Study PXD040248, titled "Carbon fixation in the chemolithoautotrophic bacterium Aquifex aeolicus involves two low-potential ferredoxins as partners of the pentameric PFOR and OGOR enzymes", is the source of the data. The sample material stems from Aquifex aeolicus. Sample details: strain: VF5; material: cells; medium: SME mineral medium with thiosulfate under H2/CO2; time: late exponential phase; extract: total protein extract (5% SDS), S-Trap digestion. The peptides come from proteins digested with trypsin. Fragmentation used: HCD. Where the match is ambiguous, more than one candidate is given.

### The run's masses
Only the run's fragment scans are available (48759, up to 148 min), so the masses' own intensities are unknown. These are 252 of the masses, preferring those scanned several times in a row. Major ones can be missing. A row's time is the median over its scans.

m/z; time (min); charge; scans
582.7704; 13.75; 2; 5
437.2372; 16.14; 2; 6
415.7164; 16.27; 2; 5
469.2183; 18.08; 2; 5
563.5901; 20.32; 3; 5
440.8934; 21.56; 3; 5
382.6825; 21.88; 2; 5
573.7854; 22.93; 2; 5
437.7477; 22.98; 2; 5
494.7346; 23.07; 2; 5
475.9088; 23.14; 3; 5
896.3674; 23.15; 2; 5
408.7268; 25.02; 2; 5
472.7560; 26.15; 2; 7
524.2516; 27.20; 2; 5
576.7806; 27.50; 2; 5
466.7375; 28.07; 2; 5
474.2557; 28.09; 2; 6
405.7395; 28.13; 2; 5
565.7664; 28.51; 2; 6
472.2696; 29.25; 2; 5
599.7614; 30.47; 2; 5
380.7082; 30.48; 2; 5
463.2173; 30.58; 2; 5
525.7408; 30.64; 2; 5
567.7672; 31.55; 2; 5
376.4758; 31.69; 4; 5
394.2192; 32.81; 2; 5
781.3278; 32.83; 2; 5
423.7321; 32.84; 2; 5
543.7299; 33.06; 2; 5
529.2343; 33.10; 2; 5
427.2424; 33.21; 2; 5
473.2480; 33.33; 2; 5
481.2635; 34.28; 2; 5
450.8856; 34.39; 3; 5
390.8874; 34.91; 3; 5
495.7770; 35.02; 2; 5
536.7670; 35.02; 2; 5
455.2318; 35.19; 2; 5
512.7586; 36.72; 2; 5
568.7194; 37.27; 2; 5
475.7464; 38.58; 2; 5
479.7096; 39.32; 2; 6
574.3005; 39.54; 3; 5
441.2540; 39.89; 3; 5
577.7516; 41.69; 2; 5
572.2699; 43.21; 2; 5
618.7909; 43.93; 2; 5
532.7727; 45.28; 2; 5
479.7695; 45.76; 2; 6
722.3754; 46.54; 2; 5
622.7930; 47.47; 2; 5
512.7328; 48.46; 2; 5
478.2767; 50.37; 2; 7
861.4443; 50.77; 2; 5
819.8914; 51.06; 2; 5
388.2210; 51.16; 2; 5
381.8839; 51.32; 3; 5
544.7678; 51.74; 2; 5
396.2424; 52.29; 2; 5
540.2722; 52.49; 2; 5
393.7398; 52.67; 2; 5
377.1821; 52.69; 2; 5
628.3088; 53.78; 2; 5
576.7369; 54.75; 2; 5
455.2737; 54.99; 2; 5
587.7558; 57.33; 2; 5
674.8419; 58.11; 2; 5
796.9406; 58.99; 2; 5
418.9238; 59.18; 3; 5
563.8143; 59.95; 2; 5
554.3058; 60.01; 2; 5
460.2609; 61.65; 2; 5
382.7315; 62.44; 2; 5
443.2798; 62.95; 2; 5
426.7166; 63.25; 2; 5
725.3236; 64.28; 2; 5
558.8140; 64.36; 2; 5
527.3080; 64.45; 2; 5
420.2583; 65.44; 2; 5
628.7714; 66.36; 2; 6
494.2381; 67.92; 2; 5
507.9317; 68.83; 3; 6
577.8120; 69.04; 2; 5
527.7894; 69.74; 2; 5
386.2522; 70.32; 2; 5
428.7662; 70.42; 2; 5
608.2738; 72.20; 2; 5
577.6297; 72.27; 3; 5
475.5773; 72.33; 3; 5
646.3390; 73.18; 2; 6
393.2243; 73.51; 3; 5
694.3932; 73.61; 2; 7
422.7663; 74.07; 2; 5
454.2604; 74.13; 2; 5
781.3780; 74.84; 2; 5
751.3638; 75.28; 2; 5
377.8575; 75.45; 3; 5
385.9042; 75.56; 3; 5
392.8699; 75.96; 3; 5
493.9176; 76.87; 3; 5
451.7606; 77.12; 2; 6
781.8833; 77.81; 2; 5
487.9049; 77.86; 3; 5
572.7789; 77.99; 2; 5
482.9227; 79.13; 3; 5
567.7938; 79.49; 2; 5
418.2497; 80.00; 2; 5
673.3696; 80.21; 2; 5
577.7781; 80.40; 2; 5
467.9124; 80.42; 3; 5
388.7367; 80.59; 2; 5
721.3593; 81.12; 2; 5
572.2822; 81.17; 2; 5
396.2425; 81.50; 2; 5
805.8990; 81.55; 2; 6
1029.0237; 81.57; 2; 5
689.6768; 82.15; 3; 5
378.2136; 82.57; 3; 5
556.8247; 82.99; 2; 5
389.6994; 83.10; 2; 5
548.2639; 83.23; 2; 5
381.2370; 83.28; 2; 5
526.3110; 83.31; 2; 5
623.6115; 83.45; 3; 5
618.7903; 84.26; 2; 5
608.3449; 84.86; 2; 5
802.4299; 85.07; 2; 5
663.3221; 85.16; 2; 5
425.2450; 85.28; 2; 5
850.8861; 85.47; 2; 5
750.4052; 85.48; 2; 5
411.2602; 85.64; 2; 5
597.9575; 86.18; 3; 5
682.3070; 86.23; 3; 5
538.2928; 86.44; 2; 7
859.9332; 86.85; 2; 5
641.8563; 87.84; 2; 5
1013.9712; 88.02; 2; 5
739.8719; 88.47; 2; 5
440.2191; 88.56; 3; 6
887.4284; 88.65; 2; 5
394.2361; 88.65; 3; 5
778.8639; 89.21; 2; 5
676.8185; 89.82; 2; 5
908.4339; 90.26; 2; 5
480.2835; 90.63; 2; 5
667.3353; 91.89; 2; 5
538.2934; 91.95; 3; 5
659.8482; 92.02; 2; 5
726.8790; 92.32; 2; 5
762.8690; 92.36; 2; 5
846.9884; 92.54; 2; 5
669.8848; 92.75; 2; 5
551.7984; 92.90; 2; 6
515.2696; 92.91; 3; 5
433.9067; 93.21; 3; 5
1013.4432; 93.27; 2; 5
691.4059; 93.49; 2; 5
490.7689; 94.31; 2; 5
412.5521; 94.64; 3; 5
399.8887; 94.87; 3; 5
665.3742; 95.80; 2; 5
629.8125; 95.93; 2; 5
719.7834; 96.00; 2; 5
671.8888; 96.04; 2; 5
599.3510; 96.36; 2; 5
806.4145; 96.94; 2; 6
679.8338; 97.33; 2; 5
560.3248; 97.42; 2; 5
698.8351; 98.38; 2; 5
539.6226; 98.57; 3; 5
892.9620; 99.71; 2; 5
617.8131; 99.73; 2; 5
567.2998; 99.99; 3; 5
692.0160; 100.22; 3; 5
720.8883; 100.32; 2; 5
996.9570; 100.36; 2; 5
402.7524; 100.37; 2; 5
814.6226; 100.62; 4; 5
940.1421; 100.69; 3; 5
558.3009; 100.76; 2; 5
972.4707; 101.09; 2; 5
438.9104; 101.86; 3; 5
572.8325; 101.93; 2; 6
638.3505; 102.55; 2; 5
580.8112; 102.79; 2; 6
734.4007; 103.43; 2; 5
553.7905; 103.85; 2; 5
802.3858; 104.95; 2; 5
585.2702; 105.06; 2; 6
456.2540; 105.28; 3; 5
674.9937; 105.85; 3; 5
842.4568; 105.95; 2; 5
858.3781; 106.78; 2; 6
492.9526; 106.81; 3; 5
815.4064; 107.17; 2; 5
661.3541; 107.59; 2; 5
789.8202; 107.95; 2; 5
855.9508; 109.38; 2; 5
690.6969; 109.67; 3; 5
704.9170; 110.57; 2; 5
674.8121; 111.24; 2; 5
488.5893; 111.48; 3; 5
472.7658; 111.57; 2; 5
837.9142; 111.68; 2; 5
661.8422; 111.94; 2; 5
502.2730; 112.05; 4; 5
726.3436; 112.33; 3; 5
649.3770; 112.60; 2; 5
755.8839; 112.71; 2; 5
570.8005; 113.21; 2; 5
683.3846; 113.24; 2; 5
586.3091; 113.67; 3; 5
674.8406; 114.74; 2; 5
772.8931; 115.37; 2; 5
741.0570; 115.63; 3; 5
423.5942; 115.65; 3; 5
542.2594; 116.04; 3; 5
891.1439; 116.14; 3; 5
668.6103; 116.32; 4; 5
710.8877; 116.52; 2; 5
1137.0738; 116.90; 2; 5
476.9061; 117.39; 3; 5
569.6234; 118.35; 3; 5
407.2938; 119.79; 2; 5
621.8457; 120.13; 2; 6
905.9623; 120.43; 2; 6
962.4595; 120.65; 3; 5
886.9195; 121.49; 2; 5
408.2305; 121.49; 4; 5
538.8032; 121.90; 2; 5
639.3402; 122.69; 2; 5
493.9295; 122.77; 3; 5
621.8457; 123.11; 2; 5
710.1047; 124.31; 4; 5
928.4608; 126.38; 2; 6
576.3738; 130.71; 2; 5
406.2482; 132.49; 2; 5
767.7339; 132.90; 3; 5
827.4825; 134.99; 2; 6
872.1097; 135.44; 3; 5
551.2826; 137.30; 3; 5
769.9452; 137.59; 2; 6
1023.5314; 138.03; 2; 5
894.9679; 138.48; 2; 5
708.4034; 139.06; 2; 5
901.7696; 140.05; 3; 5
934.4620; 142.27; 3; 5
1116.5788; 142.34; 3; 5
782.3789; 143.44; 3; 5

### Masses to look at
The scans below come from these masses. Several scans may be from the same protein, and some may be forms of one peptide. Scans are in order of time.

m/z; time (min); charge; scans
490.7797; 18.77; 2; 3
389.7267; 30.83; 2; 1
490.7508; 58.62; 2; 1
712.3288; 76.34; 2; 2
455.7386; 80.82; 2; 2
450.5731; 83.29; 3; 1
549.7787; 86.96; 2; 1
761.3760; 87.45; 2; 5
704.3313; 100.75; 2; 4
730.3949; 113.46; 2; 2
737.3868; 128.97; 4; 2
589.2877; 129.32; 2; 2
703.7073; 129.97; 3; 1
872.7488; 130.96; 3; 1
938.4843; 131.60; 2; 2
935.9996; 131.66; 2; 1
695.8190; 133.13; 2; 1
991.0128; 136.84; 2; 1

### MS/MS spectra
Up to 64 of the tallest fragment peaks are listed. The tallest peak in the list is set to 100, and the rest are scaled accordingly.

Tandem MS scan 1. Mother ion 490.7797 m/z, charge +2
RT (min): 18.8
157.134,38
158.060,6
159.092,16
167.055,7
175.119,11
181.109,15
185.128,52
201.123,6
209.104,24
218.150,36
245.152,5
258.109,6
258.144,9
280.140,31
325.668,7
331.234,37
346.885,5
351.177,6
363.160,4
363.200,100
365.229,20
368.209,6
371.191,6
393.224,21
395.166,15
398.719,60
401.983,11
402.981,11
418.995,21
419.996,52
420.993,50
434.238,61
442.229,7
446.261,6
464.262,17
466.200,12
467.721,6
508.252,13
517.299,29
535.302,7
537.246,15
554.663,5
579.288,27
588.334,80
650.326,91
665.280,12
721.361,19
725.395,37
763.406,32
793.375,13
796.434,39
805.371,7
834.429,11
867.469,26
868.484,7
Sequence: IAAHAADIAK
Reliability: 0.99
From: Phosphomethylpyrimidine synthase (thiC, O67259)
Fragment ions: {"218.150": "y2+", "331.234": "y3+", "446.261": "y4+", "517.299": "y5+", "588.334": "y6+", "725.395": "y7+", "363.200": "y7++", "796.434": "y8+", "398.719": "y8++", "867.469": "y9+", "434.238": "y9++", "185.128": "b2+", "393.224": "b4+", "464.262": "b5+", "535.302": "b6+", "650.326": "b7+", "325.668": "b7++", "763.406": "b8+", "201.123": "y2-NH3+", "157.134": "a2+", "365.229": "a4+", "181.109": "internal-AH-CO", "209.104": "internal-AH", "258.109": "internal-AAD", "280.140": "internal-AAH", "351.177": "internal-AAHA", "371.191": "internal-AADI", "395.166": "internal-HAAD"}

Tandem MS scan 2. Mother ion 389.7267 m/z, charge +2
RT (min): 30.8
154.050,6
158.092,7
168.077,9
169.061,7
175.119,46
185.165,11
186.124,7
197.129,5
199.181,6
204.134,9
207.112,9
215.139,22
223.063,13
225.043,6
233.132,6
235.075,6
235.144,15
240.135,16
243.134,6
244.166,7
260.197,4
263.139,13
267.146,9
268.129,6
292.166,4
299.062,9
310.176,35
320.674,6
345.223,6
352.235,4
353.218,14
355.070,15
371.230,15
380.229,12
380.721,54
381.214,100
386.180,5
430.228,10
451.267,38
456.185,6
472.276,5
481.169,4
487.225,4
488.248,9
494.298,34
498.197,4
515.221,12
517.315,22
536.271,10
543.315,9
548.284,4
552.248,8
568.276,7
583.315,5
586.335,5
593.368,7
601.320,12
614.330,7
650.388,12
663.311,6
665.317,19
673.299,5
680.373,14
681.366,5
Sequence: QGVIAYK
Reliability: 0.99
From: Phosphomethylpyrimidine synthase (thiC, O67259)
Fragment ions: {"310.176": "y2+", "381.214": "y3+", "494.298": "y4+", "593.368": "y5+", "650.388": "y6+", "292.166": "y2-H2O+", "168.077": "b2-H2O+", "169.061": "b2-NH3+", "267.146": "b3-H2O+", "268.129": "b3-NH3+", "380.229": "b4-H2O+", "451.267": "b5-H2O+", "614.330": "b6-H2O+", "158.092": "a2+", "380.721": "parent-H2O++"}

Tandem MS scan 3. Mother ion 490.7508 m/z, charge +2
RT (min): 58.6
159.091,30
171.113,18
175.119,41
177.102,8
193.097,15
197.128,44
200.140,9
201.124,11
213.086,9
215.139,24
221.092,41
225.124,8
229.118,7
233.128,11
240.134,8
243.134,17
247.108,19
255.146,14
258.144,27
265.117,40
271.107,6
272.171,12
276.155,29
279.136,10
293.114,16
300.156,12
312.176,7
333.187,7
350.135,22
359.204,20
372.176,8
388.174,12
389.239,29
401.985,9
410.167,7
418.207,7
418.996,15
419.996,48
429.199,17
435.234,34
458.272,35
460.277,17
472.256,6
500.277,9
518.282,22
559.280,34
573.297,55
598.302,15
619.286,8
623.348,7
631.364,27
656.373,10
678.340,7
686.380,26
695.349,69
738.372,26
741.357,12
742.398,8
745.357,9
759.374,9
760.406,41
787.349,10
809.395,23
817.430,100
Sequence: YGEIEIEK
Reliability: 0.99
From: NADPH-dependent 7-cyano-7-deazaguanine reductase (queF, O67073)
Fragment ions: {"276.155": "y2+", "389.239": "y3+", "518.282": "y4+", "631.364": "y5+", "760.406": "y6+", "817.430": "y7+", "221.092": "b2+", "350.135": "b3+", "258.144": "y2-H2O+", "500.277": "y4-H2O+", "742.398": "y6-H2O+", "193.097": "a2+", "300.156": "internal-GEI", "372.176": "internal-EIE", "429.199": "internal-GEIE"}

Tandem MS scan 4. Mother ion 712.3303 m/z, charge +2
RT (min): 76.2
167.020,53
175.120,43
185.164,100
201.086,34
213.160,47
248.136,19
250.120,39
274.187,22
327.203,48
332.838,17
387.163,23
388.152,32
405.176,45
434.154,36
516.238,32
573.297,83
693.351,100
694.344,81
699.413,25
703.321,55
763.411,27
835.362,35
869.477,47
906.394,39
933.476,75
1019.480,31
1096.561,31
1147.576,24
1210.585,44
Sequence: QFELAM(ox)DPETAR
Reliability: 0.90
From: Phosphomethylpyrimidine synthase (thiC, O67259)
Fragment ions: {"175.120": "y1+", "573.297": "y5+", "835.362": "y7+", "906.394": "y8+", "1019.480": "y9+", "405.176": "b3+", "387.163": "b3-H2O+", "388.152": "b3-NH3+", "248.136": "a2+", "703.321": "parent-H2O++"}

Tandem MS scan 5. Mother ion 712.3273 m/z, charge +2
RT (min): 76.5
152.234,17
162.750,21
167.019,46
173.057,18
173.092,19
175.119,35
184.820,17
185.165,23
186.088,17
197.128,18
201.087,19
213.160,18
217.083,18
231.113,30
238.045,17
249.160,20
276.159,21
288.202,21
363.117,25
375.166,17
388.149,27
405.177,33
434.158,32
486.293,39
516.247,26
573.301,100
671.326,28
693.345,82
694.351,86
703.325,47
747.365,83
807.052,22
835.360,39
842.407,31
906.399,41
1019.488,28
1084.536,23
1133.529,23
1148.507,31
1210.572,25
The same precursor as scan 4 and at about the same time. The peaks in common include scan 4's b3+, y1+, y5+, y7+, y8+ and y9+.
Sequence: QFELAM(ox)DPETAR
Reliability: 0.99
From: Phosphomethylpyrimidine synthase (thiC, O67259)
Fragment ions: {"175.119": "y1+", "573.301": "y5+", "835.360": "y7+", "906.399": "y8+", "1019.488": "y9+", "1148.507": "y10+", "405.177": "b3+", "388.149": "b3-NH3+", "703.325": "parent-H2O++"}

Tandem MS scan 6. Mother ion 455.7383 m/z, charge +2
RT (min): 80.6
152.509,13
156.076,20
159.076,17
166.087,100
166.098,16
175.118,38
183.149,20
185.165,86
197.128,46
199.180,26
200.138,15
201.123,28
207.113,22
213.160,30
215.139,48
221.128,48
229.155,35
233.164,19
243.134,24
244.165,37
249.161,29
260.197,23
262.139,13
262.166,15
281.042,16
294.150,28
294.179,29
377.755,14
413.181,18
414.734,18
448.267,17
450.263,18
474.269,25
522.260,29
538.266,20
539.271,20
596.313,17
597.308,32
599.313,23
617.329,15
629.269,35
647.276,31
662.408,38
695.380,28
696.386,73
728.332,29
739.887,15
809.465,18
Sequence: no reliable match

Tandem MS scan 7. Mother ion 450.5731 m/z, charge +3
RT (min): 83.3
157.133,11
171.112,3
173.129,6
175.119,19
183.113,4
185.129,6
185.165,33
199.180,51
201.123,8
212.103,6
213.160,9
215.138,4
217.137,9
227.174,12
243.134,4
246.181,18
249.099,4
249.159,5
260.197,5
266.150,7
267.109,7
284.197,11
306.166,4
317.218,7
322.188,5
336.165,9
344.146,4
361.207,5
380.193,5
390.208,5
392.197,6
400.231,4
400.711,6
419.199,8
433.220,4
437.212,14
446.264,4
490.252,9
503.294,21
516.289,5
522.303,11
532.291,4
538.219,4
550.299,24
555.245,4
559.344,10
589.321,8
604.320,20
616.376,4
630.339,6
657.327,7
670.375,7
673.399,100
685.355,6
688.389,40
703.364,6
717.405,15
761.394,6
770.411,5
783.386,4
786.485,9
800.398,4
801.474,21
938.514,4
Sequence: EHLGLPNVEDVK
Reliability: 0.99
From: Phosphomethylpyrimidine synthase (thiC, O67259)
Fragment ions: {"246.181": "y2+", "361.207": "y3+", "490.252": "y4+", "589.321": "y5+", "703.364": "y6+", "400.711": "y7++", "267.109": "b2+", "380.193": "b3+", "437.212": "b4+", "550.299": "b5+", "761.394": "b7+", "685.355": "y6-H2O+", "783.386": "y7-NH3+", "392.197": "y7-NH3++", "249.099": "b2-H2O+", "419.199": "b4-H2O+", "532.291": "b5-H2O+", "522.303": "a5+", "344.146": "internal-VED", "555.245": "internal-PNVED"}
Probably mixed in: LIGILTNR (2+, m/z 450.29): y1+ 175.119, b2+ 227.174, b3+ 284.197, y3+ 390.208, y4+ 503.294, y5+ 616.376, y6+ 673.399, y7+ 786.485

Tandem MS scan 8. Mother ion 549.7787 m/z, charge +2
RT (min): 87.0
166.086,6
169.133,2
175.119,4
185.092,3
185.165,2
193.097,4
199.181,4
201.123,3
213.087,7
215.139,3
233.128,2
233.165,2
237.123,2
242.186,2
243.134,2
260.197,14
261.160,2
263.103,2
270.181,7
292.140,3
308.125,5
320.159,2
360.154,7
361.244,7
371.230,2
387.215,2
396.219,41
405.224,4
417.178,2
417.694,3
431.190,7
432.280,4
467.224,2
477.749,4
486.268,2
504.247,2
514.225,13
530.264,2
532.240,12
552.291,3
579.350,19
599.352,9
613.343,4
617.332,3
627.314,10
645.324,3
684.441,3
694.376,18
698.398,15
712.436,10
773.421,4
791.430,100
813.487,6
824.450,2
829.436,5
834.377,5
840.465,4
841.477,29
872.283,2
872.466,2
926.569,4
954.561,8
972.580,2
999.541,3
Sequence: SGYPDFATIK
Reliability: 0.99
From: NADPH-dependent 7-cyano-7-deazaguanine reductase (queF, O67073)
Fragment ions: {"260.197": "y2+", "361.244": "y3+", "432.280": "y4+", "579.350": "y5+", "694.376": "y6+", "791.430": "y7+", "396.219": "y7++", "477.749": "y8++", "308.125": "b3+", "242.186": "y2-H2O+", "773.421": "y7-H2O+", "387.215": "y7-H2O++", "185.092": "internal-PD-CO", "213.087": "internal-PD", "215.139": "internal-TI", "263.103": "internal-DF", "320.159": "internal-FAT", "360.154": "internal-PDF", "431.190": "internal-PDFA", "532.240": "internal-PDFAT", "645.324": "internal-PDFATI"}

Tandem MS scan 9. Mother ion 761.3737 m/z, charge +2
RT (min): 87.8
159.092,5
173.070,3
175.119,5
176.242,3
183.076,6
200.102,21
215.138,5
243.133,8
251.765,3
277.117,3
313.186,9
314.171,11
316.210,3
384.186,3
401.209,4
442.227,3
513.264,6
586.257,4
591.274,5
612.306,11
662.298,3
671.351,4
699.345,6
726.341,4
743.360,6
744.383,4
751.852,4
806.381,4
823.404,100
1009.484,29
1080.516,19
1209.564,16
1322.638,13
Sequence: AQLEAWPNPNPER
Reliability: 0.99
From: NADPH-dependent 7-cyano-7-deazaguanine reductase (queF, O67073)
Fragment ions: {"175.119": "y1+", "401.209": "y3+", "612.306": "y5+", "726.341": "y6+", "823.404": "y7+", "1009.484": "y8+", "1080.516": "y9+", "1209.564": "y10+", "1322.638": "y11+", "200.102": "b2+", "313.186": "b3+", "442.227": "b4+", "513.264": "b5+", "699.345": "b6+", "384.186": "y3-NH3+", "806.381": "y7-NH3+", "183.076": "b2-NH3+", "671.351": "a6+", "215.138": "internal-LE-CO", "243.133": "internal-LE", "314.171": "internal-LEA", "159.092": "immonium W"}

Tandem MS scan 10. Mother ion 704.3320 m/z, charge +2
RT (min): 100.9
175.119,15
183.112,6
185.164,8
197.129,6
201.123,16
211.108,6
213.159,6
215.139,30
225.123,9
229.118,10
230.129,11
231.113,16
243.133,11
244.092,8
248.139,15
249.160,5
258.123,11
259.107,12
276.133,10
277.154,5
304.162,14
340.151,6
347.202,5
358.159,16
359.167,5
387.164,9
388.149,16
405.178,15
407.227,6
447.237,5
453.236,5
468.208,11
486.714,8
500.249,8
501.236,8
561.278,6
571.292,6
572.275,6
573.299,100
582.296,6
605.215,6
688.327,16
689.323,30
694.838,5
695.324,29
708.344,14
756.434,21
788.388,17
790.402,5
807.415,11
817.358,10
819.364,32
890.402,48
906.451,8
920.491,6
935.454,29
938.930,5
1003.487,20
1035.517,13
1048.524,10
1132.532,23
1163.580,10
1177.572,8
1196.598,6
Relative to scan 5, this peptide measures about 15.99 Da lighter. Recurring here: that scan's b3+, y1+ and y5+. Shifted by that mass: scan 5's y7+ to 819.364, y8+ to 890.402, y9+ to 1003.487, y10+ to 1132.532.
Sequence: QFELAMDPETAR
Reliability: 0.99
From: Phosphomethylpyrimidine synthase (thiC, O67259)
Fragment ions: {"175.119": "y1+", "347.202": "y3+", "573.299": "y5+", "688.327": "y6+", "819.364": "y7+", "890.402": "y8+", "1003.487": "y9+", "1132.532": "y10+", "276.133": "b2+", "405.178": "b3+", "258.123": "b2-H2O+", "259.107": "b2-NH3+", "387.164": "b3-H2O+", "388.149": "b3-NH3+", "500.249": "b4-H2O+", "501.236": "b4-NH3+", "571.292": "b5-H2O+", "572.275": "b5-NH3+", "817.358": "b7-H2O+", "248.139": "a2+", "695.324": "parent-H2O++", "215.139": "internal-EL-CO", "225.123": "internal-EL-H2O", "243.133": "internal-EL"}

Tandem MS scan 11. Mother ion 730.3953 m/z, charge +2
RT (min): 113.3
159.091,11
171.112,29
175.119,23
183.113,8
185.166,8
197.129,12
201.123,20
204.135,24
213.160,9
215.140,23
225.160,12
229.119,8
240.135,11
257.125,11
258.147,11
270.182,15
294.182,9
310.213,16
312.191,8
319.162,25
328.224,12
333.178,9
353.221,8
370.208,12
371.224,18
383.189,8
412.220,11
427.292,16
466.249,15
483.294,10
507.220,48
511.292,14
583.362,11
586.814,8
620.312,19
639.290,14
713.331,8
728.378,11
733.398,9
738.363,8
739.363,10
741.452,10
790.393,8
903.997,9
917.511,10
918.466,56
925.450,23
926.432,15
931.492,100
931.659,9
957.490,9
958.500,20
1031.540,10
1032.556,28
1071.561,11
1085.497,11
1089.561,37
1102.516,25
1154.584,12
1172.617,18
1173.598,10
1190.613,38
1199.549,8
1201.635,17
Sequence: none found

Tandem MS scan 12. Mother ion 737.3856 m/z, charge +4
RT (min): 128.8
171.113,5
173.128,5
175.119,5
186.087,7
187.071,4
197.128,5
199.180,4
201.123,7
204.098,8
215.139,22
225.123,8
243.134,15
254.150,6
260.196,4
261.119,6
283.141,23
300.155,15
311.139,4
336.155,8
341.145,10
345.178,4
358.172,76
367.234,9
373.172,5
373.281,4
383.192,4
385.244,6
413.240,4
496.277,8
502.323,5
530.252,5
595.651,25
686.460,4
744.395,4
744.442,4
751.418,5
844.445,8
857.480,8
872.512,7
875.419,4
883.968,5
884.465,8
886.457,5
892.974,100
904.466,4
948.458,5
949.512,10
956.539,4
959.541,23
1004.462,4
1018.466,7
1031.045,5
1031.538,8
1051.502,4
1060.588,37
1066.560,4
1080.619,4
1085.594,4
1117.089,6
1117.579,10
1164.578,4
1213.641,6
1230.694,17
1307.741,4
Sequence: unassigned

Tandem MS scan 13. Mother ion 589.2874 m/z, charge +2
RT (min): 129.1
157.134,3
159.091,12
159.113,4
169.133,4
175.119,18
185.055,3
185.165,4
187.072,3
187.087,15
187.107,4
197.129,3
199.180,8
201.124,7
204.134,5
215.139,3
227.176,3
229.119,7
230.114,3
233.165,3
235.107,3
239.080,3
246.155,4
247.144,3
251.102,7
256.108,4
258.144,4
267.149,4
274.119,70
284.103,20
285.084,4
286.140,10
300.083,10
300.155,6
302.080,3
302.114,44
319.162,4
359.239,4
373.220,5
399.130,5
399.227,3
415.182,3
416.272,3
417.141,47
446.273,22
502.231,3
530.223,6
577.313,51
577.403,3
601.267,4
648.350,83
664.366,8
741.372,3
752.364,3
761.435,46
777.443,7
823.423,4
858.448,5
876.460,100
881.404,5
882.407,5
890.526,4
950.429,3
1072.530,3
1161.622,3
Sequence: DWDLAMSIAR
Reliability: 0.99
From: Phosphomethylpyrimidine synthase (thiC, O67259)
Fragment ions: {"175.119": "y1+", "246.155": "y2+", "359.239": "y3+", "446.273": "y4+", "577.313": "y5+", "648.350": "y6+", "761.435": "y7+", "876.460": "y8+", "302.114": "b2+", "417.141": "b3+", "530.223": "b4+", "601.267": "b5+", "858.448": "y8-H2O+", "284.103": "b2-H2O+", "399.130": "b3-H2O+", "274.119": "a2+", "502.231": "a4+", "201.124": "internal-SI", "229.119": "internal-DL", "300.155": "internal-DLA", "159.091": "immonium W"}

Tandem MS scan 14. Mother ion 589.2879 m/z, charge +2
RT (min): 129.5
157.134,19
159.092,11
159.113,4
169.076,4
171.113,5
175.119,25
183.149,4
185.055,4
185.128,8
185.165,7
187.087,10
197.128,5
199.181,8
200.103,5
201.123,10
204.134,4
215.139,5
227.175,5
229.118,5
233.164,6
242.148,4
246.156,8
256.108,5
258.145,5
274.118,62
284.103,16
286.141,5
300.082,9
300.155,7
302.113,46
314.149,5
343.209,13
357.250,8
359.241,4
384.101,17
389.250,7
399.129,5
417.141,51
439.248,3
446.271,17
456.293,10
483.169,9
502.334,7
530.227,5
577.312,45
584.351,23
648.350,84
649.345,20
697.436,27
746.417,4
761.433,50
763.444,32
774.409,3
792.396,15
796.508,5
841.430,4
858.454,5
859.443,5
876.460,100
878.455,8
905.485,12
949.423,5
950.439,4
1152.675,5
The same precursor as scan 13 and at about the same time. The peaks in common include scan 13's y1+, y2+, y3+, y4+, y5+, y6+, y7+ and y8+.
Sequence: DWDLAMSIAR
Reliability: 0.99
From: Phosphomethylpyrimidine synthase (thiC, O67259)
Fragment ions: {"175.119": "y1+", "246.156": "y2+", "359.241": "y3+", "446.271": "y4+", "577.312": "y5+", "648.350": "y6+", "761.433": "y7+", "876.460": "y8+", "302.113": "b2+", "417.141": "b3+", "530.227": "b4+", "858.454": "y8-H2O+", "284.103": "b2-H2O+", "399.129": "b3-H2O+", "274.118": "a2+", "157.134": "internal-LA-CO", "185.128": "internal-LA", "201.123": "internal-SI", "229.118": "internal-DL", "300.155": "internal-DLA", "159.092": "immonium W"}

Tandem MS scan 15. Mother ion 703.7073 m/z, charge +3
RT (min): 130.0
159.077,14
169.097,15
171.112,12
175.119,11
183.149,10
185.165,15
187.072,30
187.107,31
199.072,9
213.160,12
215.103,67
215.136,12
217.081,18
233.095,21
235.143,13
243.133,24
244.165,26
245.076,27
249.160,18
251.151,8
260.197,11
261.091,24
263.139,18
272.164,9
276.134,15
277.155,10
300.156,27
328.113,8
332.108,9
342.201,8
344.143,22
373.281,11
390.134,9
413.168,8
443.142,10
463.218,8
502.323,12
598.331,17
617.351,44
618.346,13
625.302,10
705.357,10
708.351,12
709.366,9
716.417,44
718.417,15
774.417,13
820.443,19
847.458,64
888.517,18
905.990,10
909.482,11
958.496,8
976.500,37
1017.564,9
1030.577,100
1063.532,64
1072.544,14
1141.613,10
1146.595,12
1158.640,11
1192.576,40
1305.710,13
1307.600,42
Sequence: GEIYVLEFQPLSETDIKK
Reliability: 0.90
From: Uncharacterized protein aq_1627 (aq_1627, O67549)
Fragment ions: {"820.443": "y7+", "1030.577": "y9+", "1158.640": "y10+", "1305.710": "y11+", "774.417": "y13++", "187.072": "b2+", "300.156": "b3+", "463.218": "b4+", "1141.613": "y10-NH3+", "709.366": "y12-NH3++", "159.077": "a2+", "272.164": "a3+", "342.201": "internal-VLE"}
Probably mixed in: VDESEMVDELLK (2+, m/z 703.84): b2+ 215.103, y2+ 260.197, b3+ 344.143, y3+ 373.281, y4+ 502.323, y5+ 617.351, y6+ 716.417, y7+ 847.458, y8+ 976.500, y9+ 1063.532, y10+ 1192.576, y11+ 1307.600

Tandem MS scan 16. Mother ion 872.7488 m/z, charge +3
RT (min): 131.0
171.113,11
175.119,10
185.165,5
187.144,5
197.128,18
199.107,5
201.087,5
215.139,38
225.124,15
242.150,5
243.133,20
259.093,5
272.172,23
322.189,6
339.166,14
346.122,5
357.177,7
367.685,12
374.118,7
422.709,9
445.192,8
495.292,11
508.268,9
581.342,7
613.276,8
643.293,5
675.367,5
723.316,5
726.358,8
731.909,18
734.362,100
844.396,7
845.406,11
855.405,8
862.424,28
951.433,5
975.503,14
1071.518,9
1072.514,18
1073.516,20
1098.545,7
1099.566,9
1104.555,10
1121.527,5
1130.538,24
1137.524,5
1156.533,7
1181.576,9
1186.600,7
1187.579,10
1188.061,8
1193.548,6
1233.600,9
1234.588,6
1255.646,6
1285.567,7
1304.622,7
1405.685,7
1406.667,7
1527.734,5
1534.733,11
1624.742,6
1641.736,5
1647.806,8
Sequence: ELNPNTYHIETAEELQPEWFR
Reliability: 0.99
From: 4-hydroxy-3-methylbut-2-enyl diphosphate reductase (ispH, O67625)
Fragment ions: {"175.119": "y1+", "322.189": "y2+", "508.268": "y3+", "734.362": "y5+", "367.685": "y5++", "862.424": "y6+", "975.503": "y7+", "1104.555": "y8+", "1233.600": "y9+", "1304.622": "y10+", "1405.685": "y11+", "1534.733": "y12+", "1647.806": "y13+", "1130.538": "y18++", "1187.579": "y19++", "243.133": "b2+", "357.177": "b3+", "1641.736": "b14+", "844.396": "y6-H2O+", "845.406": "y6-NH3+", "422.709": "y6-H2O++", "1073.516": "y17-NH3++", "1121.527": "y18-H2O++", "225.124": "b2-H2O+", "339.166": "b3-H2O+", "951.433": "b8-H2O+", "1193.548": "b10-H2O+", "1624.742": "b14-NH3+", "215.139": "a2+", "201.087": "internal-AE", "242.150": "internal-LQ", "259.093": "internal-EE", "613.276": "internal-PNTYH", "726.358": "internal-PNTYHI"}

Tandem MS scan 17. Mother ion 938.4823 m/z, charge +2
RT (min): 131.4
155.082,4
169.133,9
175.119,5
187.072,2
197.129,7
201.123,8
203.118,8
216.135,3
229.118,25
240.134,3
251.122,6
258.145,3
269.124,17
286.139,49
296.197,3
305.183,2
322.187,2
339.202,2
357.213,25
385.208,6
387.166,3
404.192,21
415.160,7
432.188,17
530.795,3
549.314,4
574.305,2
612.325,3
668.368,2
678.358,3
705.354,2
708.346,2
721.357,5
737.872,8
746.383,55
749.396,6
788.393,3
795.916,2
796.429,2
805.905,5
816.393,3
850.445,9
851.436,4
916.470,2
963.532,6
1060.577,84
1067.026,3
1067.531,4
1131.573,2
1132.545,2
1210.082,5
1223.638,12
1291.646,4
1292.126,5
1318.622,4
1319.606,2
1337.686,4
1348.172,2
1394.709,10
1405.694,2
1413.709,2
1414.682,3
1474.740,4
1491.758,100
Sequence: VEGVPGNYPLTAENLFR
Reliability: 0.99
From: Uncharacterized protein aq_1627 (aq_1627, O67549)
Fragment ions: {"175.119": "y1+", "322.187": "y2+", "549.314": "y4+", "678.358": "y5+", "749.396": "y6+", "850.445": "y7+", "963.532": "y8+", "1060.577": "y9+", "530.795": "y9++", "1223.638": "y10+", "612.325": "y10++", "1337.686": "y11+", "1394.709": "y12+", "1491.758": "y13+", "746.383": "y13++", "795.916": "y14++", "229.118": "b2+", "286.139": "b3+", "385.208": "b4+", "816.393": "b8+", "1474.740": "y13-NH3+", "737.872": "y13-NH3++", "201.123": "a2+", "258.145": "a3+", "357.213": "a4+", "788.393": "a8+", "155.082": "internal-PG", "169.133": "internal-VP-CO", "187.072": "internal-EG", "197.129": "internal-VP", "269.124": "internal-PGN", "432.188": "internal-PGNY"}

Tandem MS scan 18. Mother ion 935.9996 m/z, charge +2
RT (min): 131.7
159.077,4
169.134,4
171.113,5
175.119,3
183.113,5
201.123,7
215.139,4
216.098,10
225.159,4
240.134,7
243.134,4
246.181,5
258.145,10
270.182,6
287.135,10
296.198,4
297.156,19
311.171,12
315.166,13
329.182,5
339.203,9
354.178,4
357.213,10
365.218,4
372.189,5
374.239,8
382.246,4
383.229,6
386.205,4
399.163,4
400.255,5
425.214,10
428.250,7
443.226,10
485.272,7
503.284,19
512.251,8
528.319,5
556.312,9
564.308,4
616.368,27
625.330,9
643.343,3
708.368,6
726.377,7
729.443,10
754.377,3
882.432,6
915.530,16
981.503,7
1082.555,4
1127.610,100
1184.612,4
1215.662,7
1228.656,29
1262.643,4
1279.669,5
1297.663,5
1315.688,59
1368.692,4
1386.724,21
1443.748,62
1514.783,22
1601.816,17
Sequence: VGISAGASTPDWIIEQVK
Reliability: 0.99
From: 4-hydroxy-3-methylbut-2-enyl diphosphate reductase (ispH, O67625)
Fragment ions: {"246.181": "y2+", "374.239": "y3+", "503.284": "y4+", "616.368": "y5+", "729.443": "y6+", "915.530": "y7+", "1127.610": "y9+", "564.308": "y9++", "1228.656": "y10+", "1315.688": "y11+", "1386.724": "y12+", "1443.748": "y13+", "1514.783": "y14+", "1601.816": "y15+", "270.182": "b3+", "357.213": "b4+", "428.250": "b5+", "485.272": "b6+", "556.312": "b7+", "643.343": "b8+", "339.203": "b4-H2O+", "625.330": "b8-H2O+", "726.377": "b9-H2O+", "400.255": "a5+", "159.077": "internal-SA", "171.113": "internal-GI", "183.113": "internal-IS-H2O", "201.123": "internal-IS", "215.139": "internal-IE-CO", "216.098": "internal-SAG", "240.134": "internal-GIS-H2O", "243.134": "internal-IE", "258.145": "internal-GIS", "287.135": "internal-SAGA", "329.182": "internal-GISA", "399.163": "internal-PDW", "512.251": "internal-PDWI", "754.377": "internal-PDWIIE"}

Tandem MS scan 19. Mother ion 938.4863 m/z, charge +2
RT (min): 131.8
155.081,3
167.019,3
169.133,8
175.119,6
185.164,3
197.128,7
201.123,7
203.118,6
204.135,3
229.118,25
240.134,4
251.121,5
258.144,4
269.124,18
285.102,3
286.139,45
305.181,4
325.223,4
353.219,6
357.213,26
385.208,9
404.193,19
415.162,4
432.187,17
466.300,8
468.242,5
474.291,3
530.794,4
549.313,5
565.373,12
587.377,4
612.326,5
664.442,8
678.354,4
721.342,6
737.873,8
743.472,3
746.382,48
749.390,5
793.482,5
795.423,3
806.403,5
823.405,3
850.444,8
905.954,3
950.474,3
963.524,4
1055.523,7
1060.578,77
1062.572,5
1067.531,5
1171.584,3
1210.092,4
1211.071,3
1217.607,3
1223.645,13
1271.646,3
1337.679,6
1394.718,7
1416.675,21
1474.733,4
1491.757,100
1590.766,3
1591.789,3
Same precursor as scan 17 and at about the same time. Recurring here: scan 17's y9+, y9++, y10+, y10++, y11+, y12+, y13+ and y13++.
Sequence: VEGVPGNYPLTAENLFR
Reliability: 0.99
From: Uncharacterized protein aq_1627 (aq_1627, O67549)
Fragment ions: {"175.119": "y1+", "549.313": "y4+", "678.354": "y5+", "749.390": "y6+", "850.444": "y7+", "963.524": "y8+", "1060.578": "y9+", "530.794": "y9++", "1223.645": "y10+", "612.326": "y10++", "1337.679": "y11+", "1394.718": "y12+", "1491.757": "y13+", "746.382": "y13++", "229.118": "b2+", "286.139": "b3+", "385.208": "b4+", "1474.733": "y13-NH3+", "737.873": "y13-NH3++", "201.123": "a2+", "258.144": "a3+", "357.213": "a4+", "155.081": "internal-PG", "169.133": "internal-VP-CO", "197.128": "internal-VP", "269.124": "internal-PGN", "432.187": "internal-PGNY"}

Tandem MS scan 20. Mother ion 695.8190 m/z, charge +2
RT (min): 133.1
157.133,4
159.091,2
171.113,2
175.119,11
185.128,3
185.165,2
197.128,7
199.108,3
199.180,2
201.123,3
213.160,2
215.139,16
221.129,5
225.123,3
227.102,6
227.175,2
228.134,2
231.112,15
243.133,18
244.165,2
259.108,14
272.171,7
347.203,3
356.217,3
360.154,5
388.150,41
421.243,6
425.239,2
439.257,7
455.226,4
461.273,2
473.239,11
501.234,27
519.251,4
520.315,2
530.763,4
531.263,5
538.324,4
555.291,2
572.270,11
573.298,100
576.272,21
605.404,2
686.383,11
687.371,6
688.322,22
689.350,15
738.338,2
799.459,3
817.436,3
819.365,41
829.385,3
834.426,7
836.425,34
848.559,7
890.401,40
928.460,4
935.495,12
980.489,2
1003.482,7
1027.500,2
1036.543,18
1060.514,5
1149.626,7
Against scan 10, the neutral mass is about 17.03 Da lighter. The peaks in common include that scan's y1+, y3+, y5+, y6+, y7+, y8+ and y9+. Shifted by that mass: scan 10's b2+ to 259.108, b3+ to 388.150.
Sequence: (pyro)-QFELAMDPETAR
Reliability: 0.99
From: Phosphomethylpyrimidine synthase (thiC, O67259)
Fragment ions: {"175.119": "y1+", "347.203": "y3+", "573.298": "y5+", "688.322": "y6+", "819.365": "y7+", "890.401": "y8+", "1003.482": "y9+", "259.108": "b2+", "388.150": "b3+", "501.234": "b4+", "572.270": "b5+", "555.291": "y5-H2O+", "231.112": "a2+", "360.154": "a3+", "473.239": "a4+", "157.133": "internal-LA-CO", "185.128": "internal-LA", "199.108": "internal-PE-CO", "227.102": "internal-PE"}
Probably mixed in: ELLTVFLGGATDR (2+, m/z 696.38): b2+ 243.133, b3+ 356.217, y5+ 519.251, y6+ 576.272, y8+ 836.425, y9+ 935.495, y10+ 1036.543, y11+ 1149.626

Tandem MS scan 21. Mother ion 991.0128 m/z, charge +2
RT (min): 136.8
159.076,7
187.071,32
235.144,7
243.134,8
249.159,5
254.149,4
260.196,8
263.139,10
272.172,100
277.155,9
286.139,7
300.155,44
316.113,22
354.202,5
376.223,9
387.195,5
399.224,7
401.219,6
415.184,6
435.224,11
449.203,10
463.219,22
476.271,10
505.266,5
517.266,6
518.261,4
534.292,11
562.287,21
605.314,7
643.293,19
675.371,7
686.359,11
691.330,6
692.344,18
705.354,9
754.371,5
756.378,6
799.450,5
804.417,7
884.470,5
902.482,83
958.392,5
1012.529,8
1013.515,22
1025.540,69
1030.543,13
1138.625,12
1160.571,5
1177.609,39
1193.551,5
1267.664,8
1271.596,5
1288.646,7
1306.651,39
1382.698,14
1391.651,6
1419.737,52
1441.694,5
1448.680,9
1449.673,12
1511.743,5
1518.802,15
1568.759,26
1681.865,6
Compared with scan 15, this peptide measures about 128.09 Da lighter. The peaks in common include scan 15's b2+, b3+ and b4+. Moved by the same mass: that scan's y7+ to 692.344 (y6+ here), y9+ to 902.482 (y8+ here), y10+ to 1030.543 (y9+ here), y11+ to 1177.609 (y10+ here).
Sequence: GEIYVLEFQPLSETDIK
Reliability: 0.99
From: Uncharacterized protein aq_1627 (aq_1627, O67549)
Fragment ions: {"260.196": "y2+", "476.271": "y4+", "605.314": "y5+", "692.344": "y6+", "902.482": "y8+", "1030.543": "y9+", "1177.609": "y10+", "1306.651": "y11+", "1419.737": "y12+", "1518.802": "y13+", "1681.865": "y14+", "187.071": "b2+", "300.155": "b3+", "463.219": "b4+", "562.287": "b5+", "675.371": "b6+", "804.417": "b7+", "884.470": "y8-H2O+", "1012.529": "y9-H2O+", "1013.515": "y9-NH3+", "1288.646": "y11-H2O+", "159.076": "a2+", "435.224": "a4+", "534.292": "a5+", "235.144": "internal-YV-CO", "243.134": "internal-EI", "249.159": "internal-IY-CO", "263.139": "internal-YV", "277.155": "internal-IY", "376.223": "internal-IYV", "505.266": "internal-EIYV", "518.261": "internal-LEFQ", "643.293": "internal-PLSETD"}
Probably mixed in: GEEVGEDELPELWLDPR (2+, m/z 991.97): y2+ 272.172, b3+ 316.113, b4+ 415.184, y5+ 686.359, y6+ 799.450, y8+ 1025.540, y9+ 1138.625, y10+ 1267.664, y11+ 1382.698, y12+ 1511.743, y13+ 1568.759

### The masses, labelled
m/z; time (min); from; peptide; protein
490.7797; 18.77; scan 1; IAAHAADIAK; thiC
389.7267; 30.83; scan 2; QGVIAYK; thiC
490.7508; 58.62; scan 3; YGEIEIEK; queF
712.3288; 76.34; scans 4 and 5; QFELAM(ox)DPETAR; thiC
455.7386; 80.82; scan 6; unknown; -
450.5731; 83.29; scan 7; EHLGLPNVEDVK; thiC
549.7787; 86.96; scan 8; SGYPDFATIK; queF
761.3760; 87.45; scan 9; AQLEAWPNPNPER; queF
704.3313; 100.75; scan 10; QFELAMDPETAR; thiC
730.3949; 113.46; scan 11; unknown; -
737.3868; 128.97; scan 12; unknown; -
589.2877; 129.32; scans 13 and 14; DWDLAMSIAR; thiC
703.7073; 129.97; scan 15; GEIYVLEFQPLSETDIKK; aq_1627
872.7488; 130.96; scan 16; ELNPNTYHIETAEELQPEWFR; ispH
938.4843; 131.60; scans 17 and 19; VEGVPGNYPLTAENLFR; aq_1627
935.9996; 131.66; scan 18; VGISAGASTPDWIIEQVK; ispH
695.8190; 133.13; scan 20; (pyro)-QFELAMDPETAR; thiC
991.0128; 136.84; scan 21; GEIYVLEFQPLSETDIK; aq_1627

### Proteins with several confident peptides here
- Scans 1, 2, 4, 5, 7, 10, 13, 14 and 20: 5 peptides of Phosphomethylpyrimidine synthase (thiC, O67259). These scans cover residues 342-370, 377-386 and 394-405 of its 457 residues.
- Scans 3, 8 and 9: 3 peptides of NADPH-dependent 7-cyano-7-deazaguanine reductase (queF, O67073). These scans cover residues 8-28 and 46-55 of its 129 residues.
- Scans 15, 17, 19 and 21: 3 peptides of Uncharacterized protein aq_1627 (aq_1627, O67549). These scans cover residues 11-27 and 85-102 of its 126 residues.
- Scans 16 and 18: 2 peptides of 4-hydroxy-3-methylbut-2-enyl diphosphate reductase (ispH, O67625). These scans cover residues 233-253 and 258-275 of its 289 residues.